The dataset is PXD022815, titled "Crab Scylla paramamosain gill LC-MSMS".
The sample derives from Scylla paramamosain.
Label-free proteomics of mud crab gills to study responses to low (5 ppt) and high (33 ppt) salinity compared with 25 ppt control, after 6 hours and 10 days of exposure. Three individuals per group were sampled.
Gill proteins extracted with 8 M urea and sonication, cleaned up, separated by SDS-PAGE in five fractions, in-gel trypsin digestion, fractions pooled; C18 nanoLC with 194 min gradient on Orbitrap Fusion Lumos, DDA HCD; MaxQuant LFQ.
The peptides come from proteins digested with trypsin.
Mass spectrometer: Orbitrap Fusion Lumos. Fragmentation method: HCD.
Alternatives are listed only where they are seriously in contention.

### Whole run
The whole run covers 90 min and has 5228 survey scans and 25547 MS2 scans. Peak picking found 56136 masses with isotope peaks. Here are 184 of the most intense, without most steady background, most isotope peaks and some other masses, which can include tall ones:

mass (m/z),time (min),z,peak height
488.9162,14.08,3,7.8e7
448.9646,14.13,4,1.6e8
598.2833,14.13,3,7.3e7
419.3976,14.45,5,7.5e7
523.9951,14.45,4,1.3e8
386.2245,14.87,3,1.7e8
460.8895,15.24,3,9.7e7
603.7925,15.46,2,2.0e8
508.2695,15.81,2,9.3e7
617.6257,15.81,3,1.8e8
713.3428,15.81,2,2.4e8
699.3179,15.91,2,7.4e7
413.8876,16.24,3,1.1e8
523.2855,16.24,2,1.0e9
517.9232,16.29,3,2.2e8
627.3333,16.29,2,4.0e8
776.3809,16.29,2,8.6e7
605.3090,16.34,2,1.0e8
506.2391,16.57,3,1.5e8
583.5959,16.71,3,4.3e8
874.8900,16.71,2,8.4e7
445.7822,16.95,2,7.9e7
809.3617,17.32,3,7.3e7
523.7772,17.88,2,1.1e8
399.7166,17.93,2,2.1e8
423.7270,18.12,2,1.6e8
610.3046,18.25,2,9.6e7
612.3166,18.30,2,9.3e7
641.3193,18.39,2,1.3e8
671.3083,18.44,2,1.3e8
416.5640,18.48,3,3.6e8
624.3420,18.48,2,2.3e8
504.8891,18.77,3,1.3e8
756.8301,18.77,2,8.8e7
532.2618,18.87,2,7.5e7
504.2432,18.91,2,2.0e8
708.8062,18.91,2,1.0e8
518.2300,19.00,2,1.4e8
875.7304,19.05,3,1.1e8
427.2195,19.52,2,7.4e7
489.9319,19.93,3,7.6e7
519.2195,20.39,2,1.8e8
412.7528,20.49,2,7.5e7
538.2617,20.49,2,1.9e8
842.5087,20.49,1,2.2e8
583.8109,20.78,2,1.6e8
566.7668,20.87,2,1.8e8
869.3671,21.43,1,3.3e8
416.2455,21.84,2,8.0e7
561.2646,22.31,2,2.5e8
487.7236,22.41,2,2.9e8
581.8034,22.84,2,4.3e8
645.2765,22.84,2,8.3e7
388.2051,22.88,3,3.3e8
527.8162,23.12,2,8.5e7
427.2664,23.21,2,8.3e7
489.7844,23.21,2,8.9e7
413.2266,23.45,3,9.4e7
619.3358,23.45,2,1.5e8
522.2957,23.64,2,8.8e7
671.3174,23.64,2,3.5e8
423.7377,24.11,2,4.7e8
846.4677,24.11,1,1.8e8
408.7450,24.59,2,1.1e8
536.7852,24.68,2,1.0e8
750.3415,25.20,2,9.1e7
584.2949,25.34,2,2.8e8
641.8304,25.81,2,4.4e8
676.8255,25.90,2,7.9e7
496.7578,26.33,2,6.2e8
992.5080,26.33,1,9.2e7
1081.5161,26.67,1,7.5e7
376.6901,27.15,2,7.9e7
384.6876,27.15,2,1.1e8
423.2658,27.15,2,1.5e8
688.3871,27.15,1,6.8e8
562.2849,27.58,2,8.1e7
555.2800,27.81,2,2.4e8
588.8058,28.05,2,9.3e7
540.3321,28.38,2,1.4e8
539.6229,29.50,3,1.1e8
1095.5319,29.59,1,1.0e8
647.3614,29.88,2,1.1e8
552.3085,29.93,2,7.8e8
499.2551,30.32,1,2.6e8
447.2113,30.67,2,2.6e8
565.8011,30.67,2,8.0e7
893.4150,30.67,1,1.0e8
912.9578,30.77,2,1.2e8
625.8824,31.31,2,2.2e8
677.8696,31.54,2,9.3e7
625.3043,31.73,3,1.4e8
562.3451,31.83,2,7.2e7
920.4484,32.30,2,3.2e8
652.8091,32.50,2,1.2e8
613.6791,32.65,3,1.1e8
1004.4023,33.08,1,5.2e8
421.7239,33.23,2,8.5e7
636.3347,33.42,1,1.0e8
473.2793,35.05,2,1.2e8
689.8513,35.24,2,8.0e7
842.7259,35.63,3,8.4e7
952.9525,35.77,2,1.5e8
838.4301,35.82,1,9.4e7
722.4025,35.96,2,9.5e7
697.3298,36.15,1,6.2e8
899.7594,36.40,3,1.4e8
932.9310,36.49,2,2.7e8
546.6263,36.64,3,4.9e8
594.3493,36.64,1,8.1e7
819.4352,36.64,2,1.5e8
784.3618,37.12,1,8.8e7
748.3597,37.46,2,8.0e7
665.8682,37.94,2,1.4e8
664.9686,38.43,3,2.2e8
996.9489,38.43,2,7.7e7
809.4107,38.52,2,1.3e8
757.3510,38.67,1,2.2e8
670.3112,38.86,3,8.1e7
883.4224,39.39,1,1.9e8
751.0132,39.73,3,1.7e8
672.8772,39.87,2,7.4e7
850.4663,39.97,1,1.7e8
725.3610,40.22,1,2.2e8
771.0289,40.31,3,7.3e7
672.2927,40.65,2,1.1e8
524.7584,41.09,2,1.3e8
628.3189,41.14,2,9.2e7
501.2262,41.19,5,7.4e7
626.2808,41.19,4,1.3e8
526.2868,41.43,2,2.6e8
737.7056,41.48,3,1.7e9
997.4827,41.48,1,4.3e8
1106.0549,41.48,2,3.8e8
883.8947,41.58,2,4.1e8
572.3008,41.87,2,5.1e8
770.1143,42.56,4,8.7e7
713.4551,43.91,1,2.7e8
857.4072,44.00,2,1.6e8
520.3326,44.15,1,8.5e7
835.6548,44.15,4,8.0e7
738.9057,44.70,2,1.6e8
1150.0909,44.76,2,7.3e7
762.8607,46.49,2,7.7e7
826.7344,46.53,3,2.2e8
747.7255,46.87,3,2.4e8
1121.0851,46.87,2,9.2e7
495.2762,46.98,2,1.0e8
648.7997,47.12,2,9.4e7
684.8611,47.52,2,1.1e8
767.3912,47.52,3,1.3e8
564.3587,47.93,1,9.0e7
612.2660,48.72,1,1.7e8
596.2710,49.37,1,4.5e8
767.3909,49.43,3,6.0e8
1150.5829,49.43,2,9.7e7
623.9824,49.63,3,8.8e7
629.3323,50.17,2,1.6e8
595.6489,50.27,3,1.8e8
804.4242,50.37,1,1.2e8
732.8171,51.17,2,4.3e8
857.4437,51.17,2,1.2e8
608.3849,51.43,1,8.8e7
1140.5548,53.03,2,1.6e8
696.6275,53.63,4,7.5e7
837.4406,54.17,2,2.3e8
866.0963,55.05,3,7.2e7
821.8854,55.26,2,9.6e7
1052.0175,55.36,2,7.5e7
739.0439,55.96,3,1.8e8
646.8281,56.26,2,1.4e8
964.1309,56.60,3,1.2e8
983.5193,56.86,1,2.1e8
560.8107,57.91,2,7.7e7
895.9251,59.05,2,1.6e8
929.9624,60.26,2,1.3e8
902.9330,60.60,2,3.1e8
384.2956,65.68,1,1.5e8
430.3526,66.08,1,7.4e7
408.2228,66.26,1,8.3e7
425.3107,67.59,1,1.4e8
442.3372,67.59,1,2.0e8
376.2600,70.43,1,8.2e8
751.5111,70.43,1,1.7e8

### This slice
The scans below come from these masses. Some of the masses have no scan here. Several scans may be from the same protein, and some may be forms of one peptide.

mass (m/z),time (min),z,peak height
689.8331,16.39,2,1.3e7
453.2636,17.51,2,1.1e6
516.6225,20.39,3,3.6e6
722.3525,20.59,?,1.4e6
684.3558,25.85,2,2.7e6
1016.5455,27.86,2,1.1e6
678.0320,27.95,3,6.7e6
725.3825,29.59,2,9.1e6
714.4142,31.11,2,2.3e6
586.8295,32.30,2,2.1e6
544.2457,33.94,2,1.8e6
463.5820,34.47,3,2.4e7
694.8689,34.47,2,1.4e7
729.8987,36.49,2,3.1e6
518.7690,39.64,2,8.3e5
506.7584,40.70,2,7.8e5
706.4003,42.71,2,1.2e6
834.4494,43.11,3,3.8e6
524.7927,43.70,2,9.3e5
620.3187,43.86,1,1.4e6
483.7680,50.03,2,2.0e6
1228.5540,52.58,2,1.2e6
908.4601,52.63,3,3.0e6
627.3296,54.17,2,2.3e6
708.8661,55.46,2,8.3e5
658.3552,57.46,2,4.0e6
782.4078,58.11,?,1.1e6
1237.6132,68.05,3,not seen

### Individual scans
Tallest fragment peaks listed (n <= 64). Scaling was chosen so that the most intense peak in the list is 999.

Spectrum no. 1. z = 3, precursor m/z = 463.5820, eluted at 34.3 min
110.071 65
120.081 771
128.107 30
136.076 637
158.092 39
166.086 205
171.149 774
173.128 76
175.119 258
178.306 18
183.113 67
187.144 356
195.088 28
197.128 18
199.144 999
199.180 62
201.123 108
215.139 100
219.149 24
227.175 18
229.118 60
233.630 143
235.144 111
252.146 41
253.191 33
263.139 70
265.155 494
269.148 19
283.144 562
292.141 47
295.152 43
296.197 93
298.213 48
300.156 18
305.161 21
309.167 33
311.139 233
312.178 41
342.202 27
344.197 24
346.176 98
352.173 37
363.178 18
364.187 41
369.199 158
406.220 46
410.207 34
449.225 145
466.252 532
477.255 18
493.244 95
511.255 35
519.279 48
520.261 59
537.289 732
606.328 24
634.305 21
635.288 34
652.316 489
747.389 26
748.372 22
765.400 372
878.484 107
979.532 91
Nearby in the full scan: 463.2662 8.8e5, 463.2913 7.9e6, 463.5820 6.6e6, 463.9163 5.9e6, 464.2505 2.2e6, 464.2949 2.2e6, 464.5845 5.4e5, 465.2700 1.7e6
Call: FYVTIIDAPGHR
Probability: 99%
Protein: Elongation factor 1-alpha (O3P69_014896, I6UGH0)
Fragment assignments:
110.071 → immonium H
120.081 → immonium F
136.076 → immonium Y
158.092 → y1-NH3
173.128 → internal VT-CO
175.119 → y1
183.113 → internal VT-H2O
187.144 → internal TI-CO
195.088 → internal GH
197.128 → internal TI-H2O
199.180 → internal II-CO
201.123 → internal VT
215.139 → internal TI
227.175 → internal II
229.118 → internal ID
233.630 → y4++
235.144 → internal YV-CO
263.139 → internal YV
269.148 → y5++
283.144 → a2
292.141 → internal PGH
295.152 → y2-NH3
300.156 → internal IDA
311.139 → b2
312.178 → y2
342.202 → internal IID
346.176 → internal YVT-H2O
352.173 → y3-NH3
363.178 → internal APGH
364.187 → internal YVT
369.199 → y3
410.207 → b3
449.225 → y4-NH3
466.252 → y4
493.244 → b4-H2O
511.255 → b4
520.261 → y5-NH3
537.289 → y5
606.328 → b5-H2O
634.305 → y6-H2O
635.288 → y6-NH3
652.316 → y6
747.389 → y7-H2O
748.372 → y7-NH3
765.400 → y7
878.484 → y8
979.532 → y9

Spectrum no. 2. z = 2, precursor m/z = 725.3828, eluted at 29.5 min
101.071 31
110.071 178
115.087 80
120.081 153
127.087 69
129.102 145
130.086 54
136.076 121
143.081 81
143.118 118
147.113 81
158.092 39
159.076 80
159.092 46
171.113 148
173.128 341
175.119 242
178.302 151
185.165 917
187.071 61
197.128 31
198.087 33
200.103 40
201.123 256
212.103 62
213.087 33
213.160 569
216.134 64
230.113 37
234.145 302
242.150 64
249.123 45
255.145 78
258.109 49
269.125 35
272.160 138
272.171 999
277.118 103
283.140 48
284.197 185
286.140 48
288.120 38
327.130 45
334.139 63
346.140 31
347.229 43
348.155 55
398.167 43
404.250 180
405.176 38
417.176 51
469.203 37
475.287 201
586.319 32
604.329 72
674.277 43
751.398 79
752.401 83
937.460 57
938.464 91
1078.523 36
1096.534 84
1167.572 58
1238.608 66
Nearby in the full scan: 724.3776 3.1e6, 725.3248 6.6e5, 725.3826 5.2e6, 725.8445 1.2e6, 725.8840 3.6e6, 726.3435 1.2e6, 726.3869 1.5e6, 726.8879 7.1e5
Call: IVAAGTGEFEAGISK
Probability: 99%
Protein: Elongation factor 1-alpha (O3P69_014896, I6UGH0)
Fragment assignments:
120.081 → immonium F
129.102 → y1-H2O
130.086 → y1-NH3
147.113 → y1
185.165 → a2
200.103 → internal AAG
212.103 → internal AGT-H2O
213.160 → b2
216.134 → y2-H2O
230.113 → internal AGT
234.145 → y2
242.150 → internal VAA
258.109 → internal EAG
284.197 → b3
288.120 → internal TGE
334.139 → internal GEF
347.229 → y3
348.155 → internal FEA
404.250 → y4
405.176 → internal FEAG
475.287 → y5
586.319 → y6-H2O
604.329 → y6
751.398 → y7
937.460 → y9

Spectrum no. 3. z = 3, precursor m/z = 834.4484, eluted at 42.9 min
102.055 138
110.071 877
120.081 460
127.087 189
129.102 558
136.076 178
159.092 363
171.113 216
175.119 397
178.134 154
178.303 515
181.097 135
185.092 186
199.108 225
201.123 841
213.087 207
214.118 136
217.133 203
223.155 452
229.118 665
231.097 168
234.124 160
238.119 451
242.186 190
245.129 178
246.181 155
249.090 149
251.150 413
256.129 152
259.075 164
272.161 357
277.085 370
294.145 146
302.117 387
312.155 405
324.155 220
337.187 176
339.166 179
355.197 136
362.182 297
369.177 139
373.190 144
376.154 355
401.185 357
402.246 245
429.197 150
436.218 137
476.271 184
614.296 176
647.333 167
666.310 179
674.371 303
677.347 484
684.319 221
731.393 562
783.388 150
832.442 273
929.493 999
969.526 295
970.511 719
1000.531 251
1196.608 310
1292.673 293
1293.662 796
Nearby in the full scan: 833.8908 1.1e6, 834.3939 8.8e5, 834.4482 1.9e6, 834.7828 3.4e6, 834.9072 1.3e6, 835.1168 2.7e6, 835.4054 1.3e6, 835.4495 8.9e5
Call: VETGILKPGM(ox)VVNFAPTGPTTEVK
Probability: 90%
Protein: Elongation factor 1-alpha (O3P69_014896, I6UGH0)
Fragment assignments:
102.055 → immonium E
120.081 → immonium F
129.102 → y1-H2O
201.123 → a2
229.118 → b2
238.119 → internal PTG-H2O
246.181 → y2
256.129 → internal PTG
272.161 → internal TGI
302.117 → internal PGM(ox)
312.155 → b3-H2O
369.177 → b4-H2O
401.185 → internal PGM(ox)V
429.197 → internal PTTE
476.271 → y4
614.296 → internal PGM(ox)VVN
674.371 → y6
731.393 → y7
832.442 → y8
929.493 → y9
1000.531 → y10

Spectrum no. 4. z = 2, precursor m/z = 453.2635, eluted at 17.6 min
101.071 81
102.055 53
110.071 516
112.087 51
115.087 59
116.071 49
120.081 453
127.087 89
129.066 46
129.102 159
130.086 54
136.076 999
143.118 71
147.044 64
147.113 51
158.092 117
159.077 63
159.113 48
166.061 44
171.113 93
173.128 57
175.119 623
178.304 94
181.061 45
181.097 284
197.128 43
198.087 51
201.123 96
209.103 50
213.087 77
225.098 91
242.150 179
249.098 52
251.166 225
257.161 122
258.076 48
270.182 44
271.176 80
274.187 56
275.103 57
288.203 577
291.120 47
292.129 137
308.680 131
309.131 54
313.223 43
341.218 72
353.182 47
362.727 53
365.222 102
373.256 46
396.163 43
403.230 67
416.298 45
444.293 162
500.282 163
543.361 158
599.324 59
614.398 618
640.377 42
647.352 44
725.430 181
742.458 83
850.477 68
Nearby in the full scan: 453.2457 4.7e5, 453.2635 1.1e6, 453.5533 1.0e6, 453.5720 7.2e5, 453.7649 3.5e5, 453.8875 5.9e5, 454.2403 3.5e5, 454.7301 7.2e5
Call: YQAVAVVR
Probability: 99%
Protein: Transferrin-like domain-containing protein (O3P69_015788, A0AAW0T864)
Fragment assignments:
101.071 → immonium Q
112.087 → immonium R-NH3
136.076 → immonium Y
158.092 → y1-NH3
175.119 → y1
242.150 → internal AVA
257.161 → y2-NH3
270.182 → internal VAV
274.187 → y2
275.103 → b2-NH3
292.129 → b2
341.218 → internal AVAV
373.256 → y3
444.293 → y4
543.361 → y5
614.398 → y6
725.430 → y7-NH3
742.458 → y7

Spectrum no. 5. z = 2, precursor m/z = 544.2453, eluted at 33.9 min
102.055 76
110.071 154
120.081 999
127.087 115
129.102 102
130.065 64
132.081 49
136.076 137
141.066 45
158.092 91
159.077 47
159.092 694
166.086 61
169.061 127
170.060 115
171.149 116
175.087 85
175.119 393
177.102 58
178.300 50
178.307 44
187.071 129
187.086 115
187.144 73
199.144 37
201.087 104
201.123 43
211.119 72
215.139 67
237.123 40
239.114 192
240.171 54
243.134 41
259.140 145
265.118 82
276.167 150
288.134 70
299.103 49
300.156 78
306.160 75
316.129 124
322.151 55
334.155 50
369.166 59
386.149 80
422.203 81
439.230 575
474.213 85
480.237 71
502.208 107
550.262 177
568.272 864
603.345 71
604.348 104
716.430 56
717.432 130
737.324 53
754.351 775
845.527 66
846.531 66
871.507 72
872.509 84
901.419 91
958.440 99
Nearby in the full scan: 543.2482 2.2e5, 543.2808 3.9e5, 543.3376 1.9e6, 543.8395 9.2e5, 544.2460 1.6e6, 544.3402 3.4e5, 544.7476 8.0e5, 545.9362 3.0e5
Call: EGFWEYTR
Probability: 99%
Protein: Alcohol acetyltransferase (O3P69_013383, A0AAW0U008)
Fragment assignments:
102.055 → a1
120.081 → immonium F
136.076 → immonium Y
158.092 → y1-NH3
159.077 → a2
159.092 → immonium W
169.061 → b2-H2O
175.119 → y1
187.071 → b2
237.123 → internal YT-CO
259.140 → y2-NH3
265.118 → internal YT
276.167 → y2
306.160 → internal FW-CO
316.129 → b3-H2O
334.155 → internal FW
369.166 → y5-NH3++
422.203 → y3-NH3
439.230 → y3
502.208 → b4-H2O
550.262 → y4-H2O
568.272 → y4
737.324 → y5-NH3
754.351 → y5
901.419 → y6
958.440 → y7

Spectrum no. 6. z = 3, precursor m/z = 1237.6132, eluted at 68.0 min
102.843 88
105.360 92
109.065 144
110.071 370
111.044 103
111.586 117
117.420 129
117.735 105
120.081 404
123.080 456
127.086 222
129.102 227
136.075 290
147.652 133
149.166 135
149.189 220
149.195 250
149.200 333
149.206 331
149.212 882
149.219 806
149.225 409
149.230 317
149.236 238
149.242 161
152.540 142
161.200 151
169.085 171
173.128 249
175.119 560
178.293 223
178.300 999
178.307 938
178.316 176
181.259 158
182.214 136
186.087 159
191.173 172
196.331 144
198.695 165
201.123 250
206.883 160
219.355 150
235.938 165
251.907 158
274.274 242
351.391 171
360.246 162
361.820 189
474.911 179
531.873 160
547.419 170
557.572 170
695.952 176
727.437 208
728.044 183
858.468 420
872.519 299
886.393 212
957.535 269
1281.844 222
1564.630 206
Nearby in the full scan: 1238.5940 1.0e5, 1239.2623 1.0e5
Call: not identified

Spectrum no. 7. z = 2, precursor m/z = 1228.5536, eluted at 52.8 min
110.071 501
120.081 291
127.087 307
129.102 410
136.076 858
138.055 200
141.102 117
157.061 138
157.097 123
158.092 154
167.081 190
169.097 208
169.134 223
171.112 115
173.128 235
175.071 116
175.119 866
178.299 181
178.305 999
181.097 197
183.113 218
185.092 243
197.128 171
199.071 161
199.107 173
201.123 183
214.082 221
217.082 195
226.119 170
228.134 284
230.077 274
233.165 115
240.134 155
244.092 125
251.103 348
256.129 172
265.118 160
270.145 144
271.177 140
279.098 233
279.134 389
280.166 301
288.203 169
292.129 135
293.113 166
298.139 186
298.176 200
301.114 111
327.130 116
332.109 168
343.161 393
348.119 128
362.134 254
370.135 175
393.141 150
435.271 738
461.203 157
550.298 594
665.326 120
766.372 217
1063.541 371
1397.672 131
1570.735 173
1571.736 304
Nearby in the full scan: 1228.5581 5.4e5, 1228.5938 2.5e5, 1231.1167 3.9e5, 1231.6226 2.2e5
Call: INDYDTVSSSM(ox)YPTVTDDFLR picked at isotope +1
Probability: 90%
Protein: Lipoyl-binding domain-containing protein (O3P69_002335, A0AAW0V5V9)
Fragment assignments:
120.081 → immonium F
136.076 → immonium Y
158.092 → y1-NH3
175.119 → y1
228.134 → b2
271.177 → y2-NH3
280.166 → internal PTV-H2O
288.203 → y2
298.176 → internal PTV
332.109 → internal TDD
343.161 → b3
393.141 → internal NDY
435.271 → y3
550.298 → y4
665.326 → y5
766.372 → y6
1063.541 → y9
1570.735 → y14-CH4SO
1571.736 → y14-CH4SO iso1

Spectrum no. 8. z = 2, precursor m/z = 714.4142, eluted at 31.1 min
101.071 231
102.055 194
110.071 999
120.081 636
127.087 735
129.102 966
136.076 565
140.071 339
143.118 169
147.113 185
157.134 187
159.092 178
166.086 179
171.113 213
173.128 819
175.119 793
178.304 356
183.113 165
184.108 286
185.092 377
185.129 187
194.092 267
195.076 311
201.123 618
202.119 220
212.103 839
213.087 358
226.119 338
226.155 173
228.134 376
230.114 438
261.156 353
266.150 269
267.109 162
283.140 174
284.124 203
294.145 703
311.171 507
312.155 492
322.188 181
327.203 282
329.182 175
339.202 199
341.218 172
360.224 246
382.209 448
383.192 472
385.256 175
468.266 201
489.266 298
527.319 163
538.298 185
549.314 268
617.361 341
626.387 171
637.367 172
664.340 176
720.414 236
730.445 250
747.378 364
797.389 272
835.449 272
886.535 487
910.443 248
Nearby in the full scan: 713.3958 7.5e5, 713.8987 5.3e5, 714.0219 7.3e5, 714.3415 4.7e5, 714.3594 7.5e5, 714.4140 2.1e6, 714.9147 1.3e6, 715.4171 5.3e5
Call: no confident match

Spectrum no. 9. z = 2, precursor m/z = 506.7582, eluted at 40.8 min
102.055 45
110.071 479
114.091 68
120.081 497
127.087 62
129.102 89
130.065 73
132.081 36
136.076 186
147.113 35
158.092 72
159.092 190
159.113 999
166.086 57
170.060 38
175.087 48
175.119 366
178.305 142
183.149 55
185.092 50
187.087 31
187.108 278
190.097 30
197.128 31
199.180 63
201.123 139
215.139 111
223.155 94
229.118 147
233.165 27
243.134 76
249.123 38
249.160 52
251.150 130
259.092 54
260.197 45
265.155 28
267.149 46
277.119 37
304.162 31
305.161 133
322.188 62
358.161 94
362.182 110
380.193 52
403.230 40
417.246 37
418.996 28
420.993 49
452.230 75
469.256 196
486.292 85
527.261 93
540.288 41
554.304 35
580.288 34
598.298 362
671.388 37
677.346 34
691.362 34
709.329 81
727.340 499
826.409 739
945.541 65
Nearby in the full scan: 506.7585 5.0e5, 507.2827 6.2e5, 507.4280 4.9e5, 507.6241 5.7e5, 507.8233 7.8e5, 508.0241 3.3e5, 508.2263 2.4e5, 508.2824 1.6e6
Call: SVVEEFFR
Probability: 99%
Protein: Transferrin-like domain-containing protein (O3P69_015788, A0AAW0T864)
Fragment assignments:
102.055 → immonium E
120.081 → immonium F
158.092 → y1-NH3
159.113 → a2
175.119 → y1
187.108 → b2
201.123 → internal VE-CO
229.118 → internal VE
249.123 → internal EF-CO
259.092 → internal EE
277.119 → internal EF
305.161 → y2-NH3
322.188 → y2
358.161 → internal VEE
452.230 → y3-NH3
469.256 → y3
580.288 → y4-H2O
598.298 → y4
709.329 → y5-H2O
727.340 → y5
826.409 → y6

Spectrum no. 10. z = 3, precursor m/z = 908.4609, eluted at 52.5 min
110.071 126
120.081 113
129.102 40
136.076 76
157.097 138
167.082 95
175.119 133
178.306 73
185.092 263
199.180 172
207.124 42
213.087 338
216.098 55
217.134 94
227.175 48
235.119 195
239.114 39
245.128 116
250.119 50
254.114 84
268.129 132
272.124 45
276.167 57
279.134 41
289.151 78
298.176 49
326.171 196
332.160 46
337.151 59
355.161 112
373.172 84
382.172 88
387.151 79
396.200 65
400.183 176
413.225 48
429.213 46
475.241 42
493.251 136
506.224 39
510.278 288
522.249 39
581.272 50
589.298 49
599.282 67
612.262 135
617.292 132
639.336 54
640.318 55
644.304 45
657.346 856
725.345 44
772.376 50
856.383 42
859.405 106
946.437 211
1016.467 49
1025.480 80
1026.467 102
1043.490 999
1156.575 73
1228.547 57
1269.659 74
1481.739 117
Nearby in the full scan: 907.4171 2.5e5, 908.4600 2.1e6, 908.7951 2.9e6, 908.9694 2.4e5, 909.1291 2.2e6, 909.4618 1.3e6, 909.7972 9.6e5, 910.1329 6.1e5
Call: LLPSTSPFPSSQPDLIPSSDFPHTR
Probability: 99%
Protein: Alcohol acetyltransferase (O3P69_013383, A0AAW0U008)
Fragment assignments:
110.071 → immonium H
120.081 → immonium F
157.097 → internal PS-CO
167.082 → internal PS-H2O
175.119 → y1
185.092 → internal PS
199.180 → a2
207.124 → internal PH-CO
213.087 → internal PD
216.098 → internal SQ
217.134 → internal PF-CO
227.175 → b2
235.119 → internal PH
239.114 → internal HT
245.128 → internal PF
254.114 → internal PSS-H2O
272.124 → internal PSS
276.167 → y2
298.176 → internal LPS
326.171 → internal PDL
332.160 → internal SPF
373.172 → internal PSTS
387.151 → internal PSSD
396.200 → y3-NH3
400.183 → internal PSSQ
413.225 → y3
429.213 → internal SPFP
493.251 → y4-NH3
510.278 → y4
522.249 → y9++
612.262 → internal PSSQPD
617.292 → internal PSTSPF
639.336 → y5-H2O
640.318 → y5-NH3
644.304 → internal PFPSSQ
657.346 → y5
772.376 → y6
859.405 → y7
946.437 → y8
1025.480 → y9-H2O
1026.467 → y9-NH3
1043.490 → y9
1156.575 → y10
1269.659 → y11
1481.739 → y13

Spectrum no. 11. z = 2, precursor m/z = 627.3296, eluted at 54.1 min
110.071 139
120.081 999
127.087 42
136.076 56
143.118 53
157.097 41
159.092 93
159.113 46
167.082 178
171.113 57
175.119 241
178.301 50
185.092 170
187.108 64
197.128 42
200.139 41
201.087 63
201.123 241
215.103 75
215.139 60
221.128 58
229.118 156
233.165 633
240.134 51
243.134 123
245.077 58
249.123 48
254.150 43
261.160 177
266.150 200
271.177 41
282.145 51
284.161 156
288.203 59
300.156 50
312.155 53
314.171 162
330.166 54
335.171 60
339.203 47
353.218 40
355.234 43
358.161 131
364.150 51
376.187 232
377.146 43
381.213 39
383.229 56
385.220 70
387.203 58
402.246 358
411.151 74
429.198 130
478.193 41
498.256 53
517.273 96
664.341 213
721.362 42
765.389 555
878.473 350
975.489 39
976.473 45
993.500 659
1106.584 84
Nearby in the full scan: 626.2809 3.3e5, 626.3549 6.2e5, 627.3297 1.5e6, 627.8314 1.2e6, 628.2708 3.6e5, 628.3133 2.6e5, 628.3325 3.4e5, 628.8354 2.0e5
Call: FLDITFDNIR
Probability: 99%
Protein: Alcohol acetyltransferase (O3P69_013383, A0AAW0U008)
Fragment assignments:
120.081 → immonium F
175.119 → y1
197.128 → internal IT-H2O
201.123 → internal LD-CO
215.139 → internal IT
221.128 → internal TF-CO
229.118 → internal LD
233.165 → a2
249.123 → internal TF
261.160 → b2
271.177 → y2-NH3
288.203 → y2
312.155 → internal DIT-H2O
330.166 → internal DIT
364.150 → internal TFD
376.187 → b3
377.146 → internal FDN
385.220 → y3-NH3
402.246 → y3
478.193 → internal TFDN
517.273 → y4
664.341 → y5
765.389 → y6
878.473 → y7
975.489 → y8-H2O
976.473 → y8-NH3
993.500 → y8
1106.584 → y9

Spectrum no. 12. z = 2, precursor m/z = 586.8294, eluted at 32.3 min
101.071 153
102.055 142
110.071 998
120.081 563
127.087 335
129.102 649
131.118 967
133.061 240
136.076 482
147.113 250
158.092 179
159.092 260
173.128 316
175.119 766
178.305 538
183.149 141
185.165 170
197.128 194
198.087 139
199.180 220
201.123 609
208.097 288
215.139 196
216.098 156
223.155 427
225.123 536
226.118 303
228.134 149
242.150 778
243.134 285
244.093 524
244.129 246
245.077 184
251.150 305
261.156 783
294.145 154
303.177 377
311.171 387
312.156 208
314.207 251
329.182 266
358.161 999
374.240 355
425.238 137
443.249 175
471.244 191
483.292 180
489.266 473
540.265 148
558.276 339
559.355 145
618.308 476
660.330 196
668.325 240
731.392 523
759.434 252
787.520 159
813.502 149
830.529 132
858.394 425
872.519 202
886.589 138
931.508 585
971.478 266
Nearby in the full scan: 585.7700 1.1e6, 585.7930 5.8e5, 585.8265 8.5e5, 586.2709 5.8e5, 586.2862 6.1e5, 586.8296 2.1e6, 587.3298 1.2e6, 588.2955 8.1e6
Call: LQSIIEDINK
Probability: 99%
Protein: Alcohol acetyltransferase (O3P69_013383, A0AAW0U008)
Fragment assignments:
101.071 → immonium Q
102.055 → immonium E
129.102 → y1-H2O
147.113 → y1
225.123 → b2-NH3
242.150 → b2
244.129 → y2-NH3
261.156 → y2
311.171 → b3-H2O
312.156 → b3-NH3
314.207 → internal SII
329.182 → b3
358.161 → internal IED
374.240 → y3
425.238 → b4-NH3
443.249 → internal SIIE
471.244 → internal IIED
489.266 → y4
618.308 → y5
731.392 → y6
931.508 → y8

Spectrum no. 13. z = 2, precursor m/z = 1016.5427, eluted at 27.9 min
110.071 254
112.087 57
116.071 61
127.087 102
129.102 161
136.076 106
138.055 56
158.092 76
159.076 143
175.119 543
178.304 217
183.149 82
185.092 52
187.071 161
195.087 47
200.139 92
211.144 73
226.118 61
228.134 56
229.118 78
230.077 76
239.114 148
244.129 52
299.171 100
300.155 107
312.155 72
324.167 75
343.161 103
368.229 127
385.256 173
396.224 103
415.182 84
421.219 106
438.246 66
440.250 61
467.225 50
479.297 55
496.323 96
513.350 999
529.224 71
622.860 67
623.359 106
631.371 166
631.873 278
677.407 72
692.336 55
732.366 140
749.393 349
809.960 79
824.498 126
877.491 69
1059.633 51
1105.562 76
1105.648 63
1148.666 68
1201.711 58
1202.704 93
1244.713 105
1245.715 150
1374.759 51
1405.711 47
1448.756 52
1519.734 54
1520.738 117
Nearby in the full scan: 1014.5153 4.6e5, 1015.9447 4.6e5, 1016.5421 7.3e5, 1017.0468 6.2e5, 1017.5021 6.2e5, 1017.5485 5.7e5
Call: DALDNIEPPSRPVDKPLR
Probability: 99%
Protein: Elongation factor 1-alpha (O3P69_014896, I6UGH0)
Fragment assignments:
112.087 → immonium R-NH3
158.092 → y1-NH3
159.076 → a2
175.119 → y1
183.149 → internal PL-CO
185.092 → internal PS
187.071 → b2
200.139 → internal NI-CO
211.144 → internal PL
228.134 → internal NI
229.118 → internal LD
230.077 → internal DN
244.129 → internal DK
300.155 → b3
312.155 → internal PVD
343.161 → internal LDN
368.229 → y3-NH3
385.256 → y3
415.182 → b4
438.246 → internal PPSR
440.250 → internal PVDK
496.323 → y4-NH3
513.350 → y4
529.224 → b5
622.860 → y11-NH3++
631.371 → y11++
824.498 → y7
1244.713 → y11-NH3
1245.715 → y11-NH3 iso1
1519.734 → b14

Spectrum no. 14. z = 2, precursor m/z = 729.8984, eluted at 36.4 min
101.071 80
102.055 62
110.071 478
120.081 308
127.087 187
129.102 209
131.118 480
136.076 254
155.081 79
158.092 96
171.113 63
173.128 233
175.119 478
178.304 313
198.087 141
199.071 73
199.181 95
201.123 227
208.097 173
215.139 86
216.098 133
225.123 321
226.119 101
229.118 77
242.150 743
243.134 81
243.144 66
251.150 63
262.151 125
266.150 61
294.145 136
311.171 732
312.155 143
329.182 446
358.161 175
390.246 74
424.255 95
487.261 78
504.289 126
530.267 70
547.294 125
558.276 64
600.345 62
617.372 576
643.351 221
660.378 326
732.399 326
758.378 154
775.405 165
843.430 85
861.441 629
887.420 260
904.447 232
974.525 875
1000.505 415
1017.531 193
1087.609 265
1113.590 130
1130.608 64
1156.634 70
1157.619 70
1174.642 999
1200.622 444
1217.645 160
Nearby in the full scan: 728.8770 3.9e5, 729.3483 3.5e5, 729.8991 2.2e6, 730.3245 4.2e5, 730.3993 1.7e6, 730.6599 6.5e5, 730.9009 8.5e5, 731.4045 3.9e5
Call: no confident match

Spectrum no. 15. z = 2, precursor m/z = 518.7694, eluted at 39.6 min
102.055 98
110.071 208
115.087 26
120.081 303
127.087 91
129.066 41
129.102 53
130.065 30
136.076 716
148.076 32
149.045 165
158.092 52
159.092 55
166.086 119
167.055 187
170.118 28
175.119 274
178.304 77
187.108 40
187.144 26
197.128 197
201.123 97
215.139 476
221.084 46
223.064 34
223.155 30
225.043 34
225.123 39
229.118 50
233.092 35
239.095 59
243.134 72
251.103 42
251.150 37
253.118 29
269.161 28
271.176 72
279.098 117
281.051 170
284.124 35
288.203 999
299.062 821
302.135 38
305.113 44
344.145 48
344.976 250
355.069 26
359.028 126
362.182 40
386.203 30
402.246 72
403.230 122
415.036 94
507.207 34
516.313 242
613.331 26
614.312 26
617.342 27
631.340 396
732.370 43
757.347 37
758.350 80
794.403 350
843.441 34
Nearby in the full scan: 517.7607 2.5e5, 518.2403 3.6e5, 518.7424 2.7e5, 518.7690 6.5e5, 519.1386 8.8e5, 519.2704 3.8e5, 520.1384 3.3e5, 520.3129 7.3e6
Call: ELYDLDLR
Probability: 99%
Protein: Transferrin-like domain-containing protein (O3P69_015788, A0AAW0T864)
Fragment assignments:
102.055 → a1
136.076 → immonium Y
158.092 → y1-NH3
175.119 → y1
201.123 → internal DL-CO
215.139 → a2
225.123 → b2-H2O
229.118 → internal DL
243.134 → b2
251.103 → internal YD-CO
271.176 → y2-NH3
279.098 → internal YD
288.203 → y2
344.145 → internal DLD
386.203 → y3-NH3
403.230 → y3
507.207 → internal YDLD
516.313 → y4
613.331 → y5-H2O
614.312 → y5-NH3
631.340 → y5
794.403 → y6

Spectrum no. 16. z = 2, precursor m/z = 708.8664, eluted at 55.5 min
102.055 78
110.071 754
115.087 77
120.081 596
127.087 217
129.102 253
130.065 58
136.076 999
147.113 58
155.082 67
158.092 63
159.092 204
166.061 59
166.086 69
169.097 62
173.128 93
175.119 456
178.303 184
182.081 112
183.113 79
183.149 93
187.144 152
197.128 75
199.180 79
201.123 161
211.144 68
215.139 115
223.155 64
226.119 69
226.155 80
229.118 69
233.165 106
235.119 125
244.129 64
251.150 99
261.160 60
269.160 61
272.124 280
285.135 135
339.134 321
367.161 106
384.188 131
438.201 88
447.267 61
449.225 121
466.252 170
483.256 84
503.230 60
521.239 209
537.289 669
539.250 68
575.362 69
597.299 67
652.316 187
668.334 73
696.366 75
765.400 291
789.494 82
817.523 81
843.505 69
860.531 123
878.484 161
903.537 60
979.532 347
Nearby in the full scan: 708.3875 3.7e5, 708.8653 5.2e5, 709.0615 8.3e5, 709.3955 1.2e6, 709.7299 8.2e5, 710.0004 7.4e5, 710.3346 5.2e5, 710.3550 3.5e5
Compared with scan 1, this peptide measures about 27.99 Da heavier. Shared peaks include that scan's y1, y4, y5, y6, y7, y8 and y9. Moved by the same mass: that scan's b2 to 339.134, b3 to 438.201, b4 to 539.250.
Call: (fo)-FYVTIIDAPGHR
Probability: 85%
Protein: Elongation factor 1-alpha (O3P69_014896, I6UGH0)
Fragment assignments:
110.071 → immonium H
120.081 → immonium F
127.087 → internal PG-CO
136.076 → immonium Y
155.082 → internal PG
158.092 → y1-NH3
169.097 → internal AP
173.128 → internal VT-CO
175.119 → y1
183.113 → internal VT-H2O
187.144 → internal TI-CO
197.128 → internal TI-H2O
201.123 → internal VT
215.139 → internal TI
226.119 → internal APG
229.118 → internal ID
339.134 → b2
438.201 → b3
449.225 → y4-NH3
466.252 → y4
521.239 → b4-H2O
537.289 → y5
539.250 → b4
652.316 → y6
765.400 → y7
878.484 → y8
979.532 → y9

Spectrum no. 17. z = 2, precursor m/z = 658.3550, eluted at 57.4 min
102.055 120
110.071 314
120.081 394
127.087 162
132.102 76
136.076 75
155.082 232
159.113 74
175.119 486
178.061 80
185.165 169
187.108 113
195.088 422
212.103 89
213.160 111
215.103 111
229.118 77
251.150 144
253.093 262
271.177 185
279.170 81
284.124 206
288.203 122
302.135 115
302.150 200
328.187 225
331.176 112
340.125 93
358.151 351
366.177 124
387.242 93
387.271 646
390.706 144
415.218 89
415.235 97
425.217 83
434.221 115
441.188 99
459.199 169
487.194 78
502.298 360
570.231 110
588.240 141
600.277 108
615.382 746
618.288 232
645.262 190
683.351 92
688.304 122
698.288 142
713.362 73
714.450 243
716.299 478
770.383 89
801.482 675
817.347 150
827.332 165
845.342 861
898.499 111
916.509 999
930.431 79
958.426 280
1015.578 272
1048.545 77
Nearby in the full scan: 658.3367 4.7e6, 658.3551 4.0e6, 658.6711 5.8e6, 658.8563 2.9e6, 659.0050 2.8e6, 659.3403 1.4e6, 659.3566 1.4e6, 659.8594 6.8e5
Call: LGPGFILHDSFL
Probability: 70%
Protein: Peptidase S1 domain-containing protein (O3P69_011371, A0AAW0T5B5), if the peptide is right
Fragment assignments:
110.071 → immonium H
120.081 → immonium F
132.102 → y1
279.170 → y2
600.277 → y5-H2O
618.288 → y5
713.362 → y6-H2O
1048.545 → y9

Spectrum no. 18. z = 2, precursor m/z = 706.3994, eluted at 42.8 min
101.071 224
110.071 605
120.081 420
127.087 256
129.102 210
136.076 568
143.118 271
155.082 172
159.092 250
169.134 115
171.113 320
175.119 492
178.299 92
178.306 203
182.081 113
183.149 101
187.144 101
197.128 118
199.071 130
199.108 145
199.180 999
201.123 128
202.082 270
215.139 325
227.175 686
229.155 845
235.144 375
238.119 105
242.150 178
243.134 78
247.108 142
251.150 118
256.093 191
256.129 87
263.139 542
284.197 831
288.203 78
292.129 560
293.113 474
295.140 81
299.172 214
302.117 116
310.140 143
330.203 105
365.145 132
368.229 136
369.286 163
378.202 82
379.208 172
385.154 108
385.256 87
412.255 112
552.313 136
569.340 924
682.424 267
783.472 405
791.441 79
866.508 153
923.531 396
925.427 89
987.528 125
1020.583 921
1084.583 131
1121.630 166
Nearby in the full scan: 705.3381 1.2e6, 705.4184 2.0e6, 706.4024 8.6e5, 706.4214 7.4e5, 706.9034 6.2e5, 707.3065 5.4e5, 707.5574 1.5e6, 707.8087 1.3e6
Call: LLTPGM(ox)TLPSPLR
Probability: 99%
Protein: K Homology domain-containing protein (O3P69_003892, A0AAW0UFT1)
Fragment assignments:
175.119 → y1
199.180 → a2
227.175 → b2
238.119 → internal TPG-H2O
256.129 → internal TPG
288.203 → y2
302.117 → internal PGM(ox)
368.229 → y3-NH3
385.256 → y3
552.313 → y5-NH3
569.340 → y5
682.424 → y6
783.472 → y7
866.508 → y8-CH4SO
923.531 → y9-CH4SO
987.528 → y9
1020.583 → y10-CH4SO
1084.583 → y10
1121.630 → y11-CH4SO

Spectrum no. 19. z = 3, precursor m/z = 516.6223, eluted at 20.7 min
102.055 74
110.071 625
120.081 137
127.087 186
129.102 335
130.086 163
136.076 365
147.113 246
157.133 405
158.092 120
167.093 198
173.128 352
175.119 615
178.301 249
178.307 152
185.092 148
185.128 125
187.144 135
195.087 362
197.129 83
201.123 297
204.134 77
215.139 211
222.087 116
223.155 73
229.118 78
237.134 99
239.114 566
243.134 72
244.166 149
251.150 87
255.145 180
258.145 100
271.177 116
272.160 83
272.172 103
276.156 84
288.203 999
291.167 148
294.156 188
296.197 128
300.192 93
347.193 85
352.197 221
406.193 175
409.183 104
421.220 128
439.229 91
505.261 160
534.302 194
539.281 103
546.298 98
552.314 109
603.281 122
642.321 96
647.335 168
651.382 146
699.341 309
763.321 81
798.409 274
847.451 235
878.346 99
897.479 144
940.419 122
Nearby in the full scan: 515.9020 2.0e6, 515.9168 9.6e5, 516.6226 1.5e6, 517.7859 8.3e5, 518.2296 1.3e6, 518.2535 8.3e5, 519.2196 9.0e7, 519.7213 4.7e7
Call: THISIVVVGHVDSGK
Probability: 99%
Protein: Elongation factor 1-alpha (O3P69_014896, I6UGH0)
Fragment assignments:
110.071 → immonium H
129.102 → y1-H2O
130.086 → y1-NH3
147.113 → y1
195.087 → y4-NH3++
204.134 → y2
239.114 → b2
291.167 → y3
294.156 → internal VGH
300.192 → internal SIV
352.197 → b3
406.193 → y4
409.183 → internal GHVD
421.220 → b4-H2O
439.229 → b4
505.261 → y5
534.302 → b5-H2O
552.314 → b5
642.321 → y6
651.382 → b6
699.341 → y7
798.409 → y8
897.479 → y9

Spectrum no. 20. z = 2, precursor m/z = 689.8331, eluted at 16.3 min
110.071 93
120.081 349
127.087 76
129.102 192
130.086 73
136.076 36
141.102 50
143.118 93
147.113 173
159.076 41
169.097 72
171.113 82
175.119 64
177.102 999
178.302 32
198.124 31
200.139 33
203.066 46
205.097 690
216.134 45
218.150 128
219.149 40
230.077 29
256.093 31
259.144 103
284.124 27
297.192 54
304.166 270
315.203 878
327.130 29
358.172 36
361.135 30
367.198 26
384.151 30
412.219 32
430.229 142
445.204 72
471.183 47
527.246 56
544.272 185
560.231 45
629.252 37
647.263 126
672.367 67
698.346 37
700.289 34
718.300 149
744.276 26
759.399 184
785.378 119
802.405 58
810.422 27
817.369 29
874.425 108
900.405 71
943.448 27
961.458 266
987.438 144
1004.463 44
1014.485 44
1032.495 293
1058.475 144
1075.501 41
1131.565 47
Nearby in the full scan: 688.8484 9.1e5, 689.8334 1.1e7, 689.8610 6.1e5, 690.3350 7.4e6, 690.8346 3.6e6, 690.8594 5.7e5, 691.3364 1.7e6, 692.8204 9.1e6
Call: no peptide assigned

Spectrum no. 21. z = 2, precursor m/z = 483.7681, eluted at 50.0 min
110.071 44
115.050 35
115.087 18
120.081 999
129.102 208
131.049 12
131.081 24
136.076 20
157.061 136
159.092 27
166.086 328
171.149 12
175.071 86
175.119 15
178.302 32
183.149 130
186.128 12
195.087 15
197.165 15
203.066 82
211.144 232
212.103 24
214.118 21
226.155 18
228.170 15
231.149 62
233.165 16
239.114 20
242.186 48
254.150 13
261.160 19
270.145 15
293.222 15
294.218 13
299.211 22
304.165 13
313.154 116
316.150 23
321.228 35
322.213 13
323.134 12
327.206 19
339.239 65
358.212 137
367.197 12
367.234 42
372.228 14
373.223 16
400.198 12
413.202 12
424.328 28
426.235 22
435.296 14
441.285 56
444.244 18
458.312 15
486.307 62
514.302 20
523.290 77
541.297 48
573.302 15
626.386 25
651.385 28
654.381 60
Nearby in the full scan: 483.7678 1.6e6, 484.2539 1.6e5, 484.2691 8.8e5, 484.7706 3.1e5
Call: SDLKPLFF
Probability: 99%
Protein: Peptidase S1 domain-containing protein (O3P69_011371, A0AAW0T5B5)
Fragment assignments:
120.081 → immonium F
166.086 → y1
175.071 → a2
183.149 → internal PL-CO
203.066 → b2
211.144 → internal PL
226.155 → internal KP
233.165 → internal LF-CO
242.186 → internal LK
261.160 → internal LF
313.154 → y2
316.150 → b3
339.239 → internal LKP
358.212 → internal PLF
426.235 → y3
444.244 → b4
486.307 → internal KPLF
523.290 → y4
541.297 → b5
626.386 → a6
651.385 → y5
654.381 → b6

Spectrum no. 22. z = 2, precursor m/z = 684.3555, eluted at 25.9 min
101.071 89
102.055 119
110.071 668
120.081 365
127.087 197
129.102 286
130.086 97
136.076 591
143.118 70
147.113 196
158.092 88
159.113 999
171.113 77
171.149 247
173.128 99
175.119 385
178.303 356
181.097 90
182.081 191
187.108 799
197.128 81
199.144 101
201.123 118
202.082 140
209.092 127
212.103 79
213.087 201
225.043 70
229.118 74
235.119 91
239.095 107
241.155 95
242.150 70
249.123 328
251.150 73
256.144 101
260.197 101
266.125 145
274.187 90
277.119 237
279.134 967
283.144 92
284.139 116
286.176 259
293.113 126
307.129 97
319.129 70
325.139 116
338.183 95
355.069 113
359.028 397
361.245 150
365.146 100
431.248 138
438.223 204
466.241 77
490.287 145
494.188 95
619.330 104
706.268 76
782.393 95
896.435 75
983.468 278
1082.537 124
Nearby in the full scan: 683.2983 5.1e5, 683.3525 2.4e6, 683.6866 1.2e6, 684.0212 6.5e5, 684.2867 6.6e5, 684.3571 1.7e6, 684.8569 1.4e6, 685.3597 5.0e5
Call: SVVVSNYEETIK
Probability: 99%
Protein: 4-hydroxyphenylpyruvate dioxygenase (O3P69_012295, A0AAW0TD98)
Fragment assignments:
102.055 → immonium E
129.102 → y1-H2O
130.086 → y1-NH3
136.076 → immonium Y
147.113 → y1
159.113 → a2
187.108 → b2
260.197 → y2
286.176 → b3
361.245 → y3
365.146 → internal SNY
490.287 → y4
494.188 → internal SNYE
619.330 → y5
782.393 → y6
896.435 → y7
983.468 → y8
1082.537 → y9

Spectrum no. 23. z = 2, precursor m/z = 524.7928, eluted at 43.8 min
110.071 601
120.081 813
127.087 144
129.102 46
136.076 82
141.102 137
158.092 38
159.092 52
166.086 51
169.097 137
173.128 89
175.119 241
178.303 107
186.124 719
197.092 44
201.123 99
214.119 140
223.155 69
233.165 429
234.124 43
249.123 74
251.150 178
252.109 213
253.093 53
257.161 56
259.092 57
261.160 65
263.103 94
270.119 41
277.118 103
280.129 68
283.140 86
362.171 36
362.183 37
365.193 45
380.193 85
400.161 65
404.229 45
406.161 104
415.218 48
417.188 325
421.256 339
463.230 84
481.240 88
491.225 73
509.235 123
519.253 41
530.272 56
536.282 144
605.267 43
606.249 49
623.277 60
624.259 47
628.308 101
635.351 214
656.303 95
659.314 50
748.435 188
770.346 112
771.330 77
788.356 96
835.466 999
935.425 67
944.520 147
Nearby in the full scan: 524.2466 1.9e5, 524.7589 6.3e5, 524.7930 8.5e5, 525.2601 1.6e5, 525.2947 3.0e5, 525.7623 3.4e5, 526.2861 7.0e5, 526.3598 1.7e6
Call: NVSLVDFVR
Probability: 99%
Protein: Alcohol acetyltransferase (O3P69_013383, A0AAW0U008)
Fragment assignments:
120.081 → immonium F
158.092 → y1-NH3
173.128 → internal SL-CO
175.119 → y1
186.124 → a2
197.092 → b2-NH3
201.123 → internal SL
214.119 → b2
257.161 → y2-NH3
263.103 → internal DF
283.140 → b3-H2O
362.171 → internal VDF
404.229 → y3-NH3
415.218 → internal SLVD
421.256 → y3
519.253 → y4-NH3
536.282 → y4
635.351 → y5
748.435 → y6
835.466 → y7

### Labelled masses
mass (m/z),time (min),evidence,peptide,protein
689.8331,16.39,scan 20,not assigned,-
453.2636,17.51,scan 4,YQAVAVVR,Transferrin-like domain-containing protein (A0AAW0T864)
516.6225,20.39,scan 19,THISIVVVGHVDSGK,Elongation factor 1-alpha (I6UGH0)
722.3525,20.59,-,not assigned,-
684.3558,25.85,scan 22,SVVVSNYEETIK,4-hydroxyphenylpyruvate dioxygenase (A0AAW0TD98)
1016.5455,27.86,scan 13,DALDNIEPPSRPVDKPLR,Elongation factor 1-alpha (I6UGH0)
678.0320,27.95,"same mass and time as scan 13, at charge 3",DALDNIEPPSRPVDKPLR,Elongation factor 1-alpha (I6UGH0)
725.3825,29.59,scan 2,IVAAGTGEFEAGISK,Elongation factor 1-alpha (I6UGH0)
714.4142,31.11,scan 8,not assigned,-
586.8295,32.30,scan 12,LQSIIEDINK,Alcohol acetyltransferase (A0AAW0U008)
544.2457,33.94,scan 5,EGFWEYTR,Alcohol acetyltransferase (A0AAW0U008)
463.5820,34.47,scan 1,FYVTIIDAPGHR,Elongation factor 1-alpha (I6UGH0)
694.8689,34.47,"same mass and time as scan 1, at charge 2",FYVTIIDAPGHR,Elongation factor 1-alpha (I6UGH0)
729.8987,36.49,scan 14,not assigned,-
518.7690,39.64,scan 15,ELYDLDLR,Transferrin-like domain-containing protein (A0AAW0T864)
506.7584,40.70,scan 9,SVVEEFFR,Transferrin-like domain-containing protein (A0AAW0T864)
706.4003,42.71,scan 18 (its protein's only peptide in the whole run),LLTPGM(ox)TLPSPLR,K Homology domain-containing protein (A0AAW0UFT1) (rests on one peptide)
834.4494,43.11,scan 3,VETGILKPGM(ox)VVNFAPTGPTTEVK,Elongation factor 1-alpha (I6UGH0)
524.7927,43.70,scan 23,NVSLVDFVR,Alcohol acetyltransferase (A0AAW0U008)
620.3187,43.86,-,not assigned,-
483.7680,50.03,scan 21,SDLKPLFF,Peptidase S1 domain-containing protein (A0AAW0T5B5)
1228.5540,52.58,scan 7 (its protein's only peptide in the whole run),INDYDTVSSSM(ox)YPTVTDDFLR picked at isotope +1,Lipoyl-binding domain-containing protein (A0AAW0V5V9) (rests on one peptide)
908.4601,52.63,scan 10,LLPSTSPFPSSQPDLIPSSDFPHTR,Alcohol acetyltransferase (A0AAW0U008)
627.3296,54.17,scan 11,FLDITFDNIR,Alcohol acetyltransferase (A0AAW0U008)
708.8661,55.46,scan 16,(fo)-FYVTIIDAPGHR,Elongation factor 1-alpha (I6UGH0)
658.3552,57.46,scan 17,LGPGFILHDSFL (uncertain),"Peptidase S1 domain-containing protein (A0AAW0T5B5), if the peptide is right"
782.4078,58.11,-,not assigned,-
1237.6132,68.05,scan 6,not assigned,-

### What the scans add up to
- Scans 1, 2, 3, 13, 16 and 19: 5 peptides of Elongation factor 1-alpha (O3P69_014896, I6UGH0). These scans cover residues 6-20, 85-96, 115-129, 230-247 and 267-290 of its 461 residues.
- Scans 4, 9 and 15: 3 peptides of Transferrin-like domain-containing protein (O3P69_015788, A0AAW0T864). These scans cover residues 83-90, 107-114 and 240-247 of its 751 residues.
- Scans 5, 10, 11, 12 and 23: 5 peptides of Alcohol acetyltransferase (O3P69_013383, A0AAW0U008). These scans cover residues 117-141, 210-219, 276-284, 334-341 and 448-457 of its 462 residues.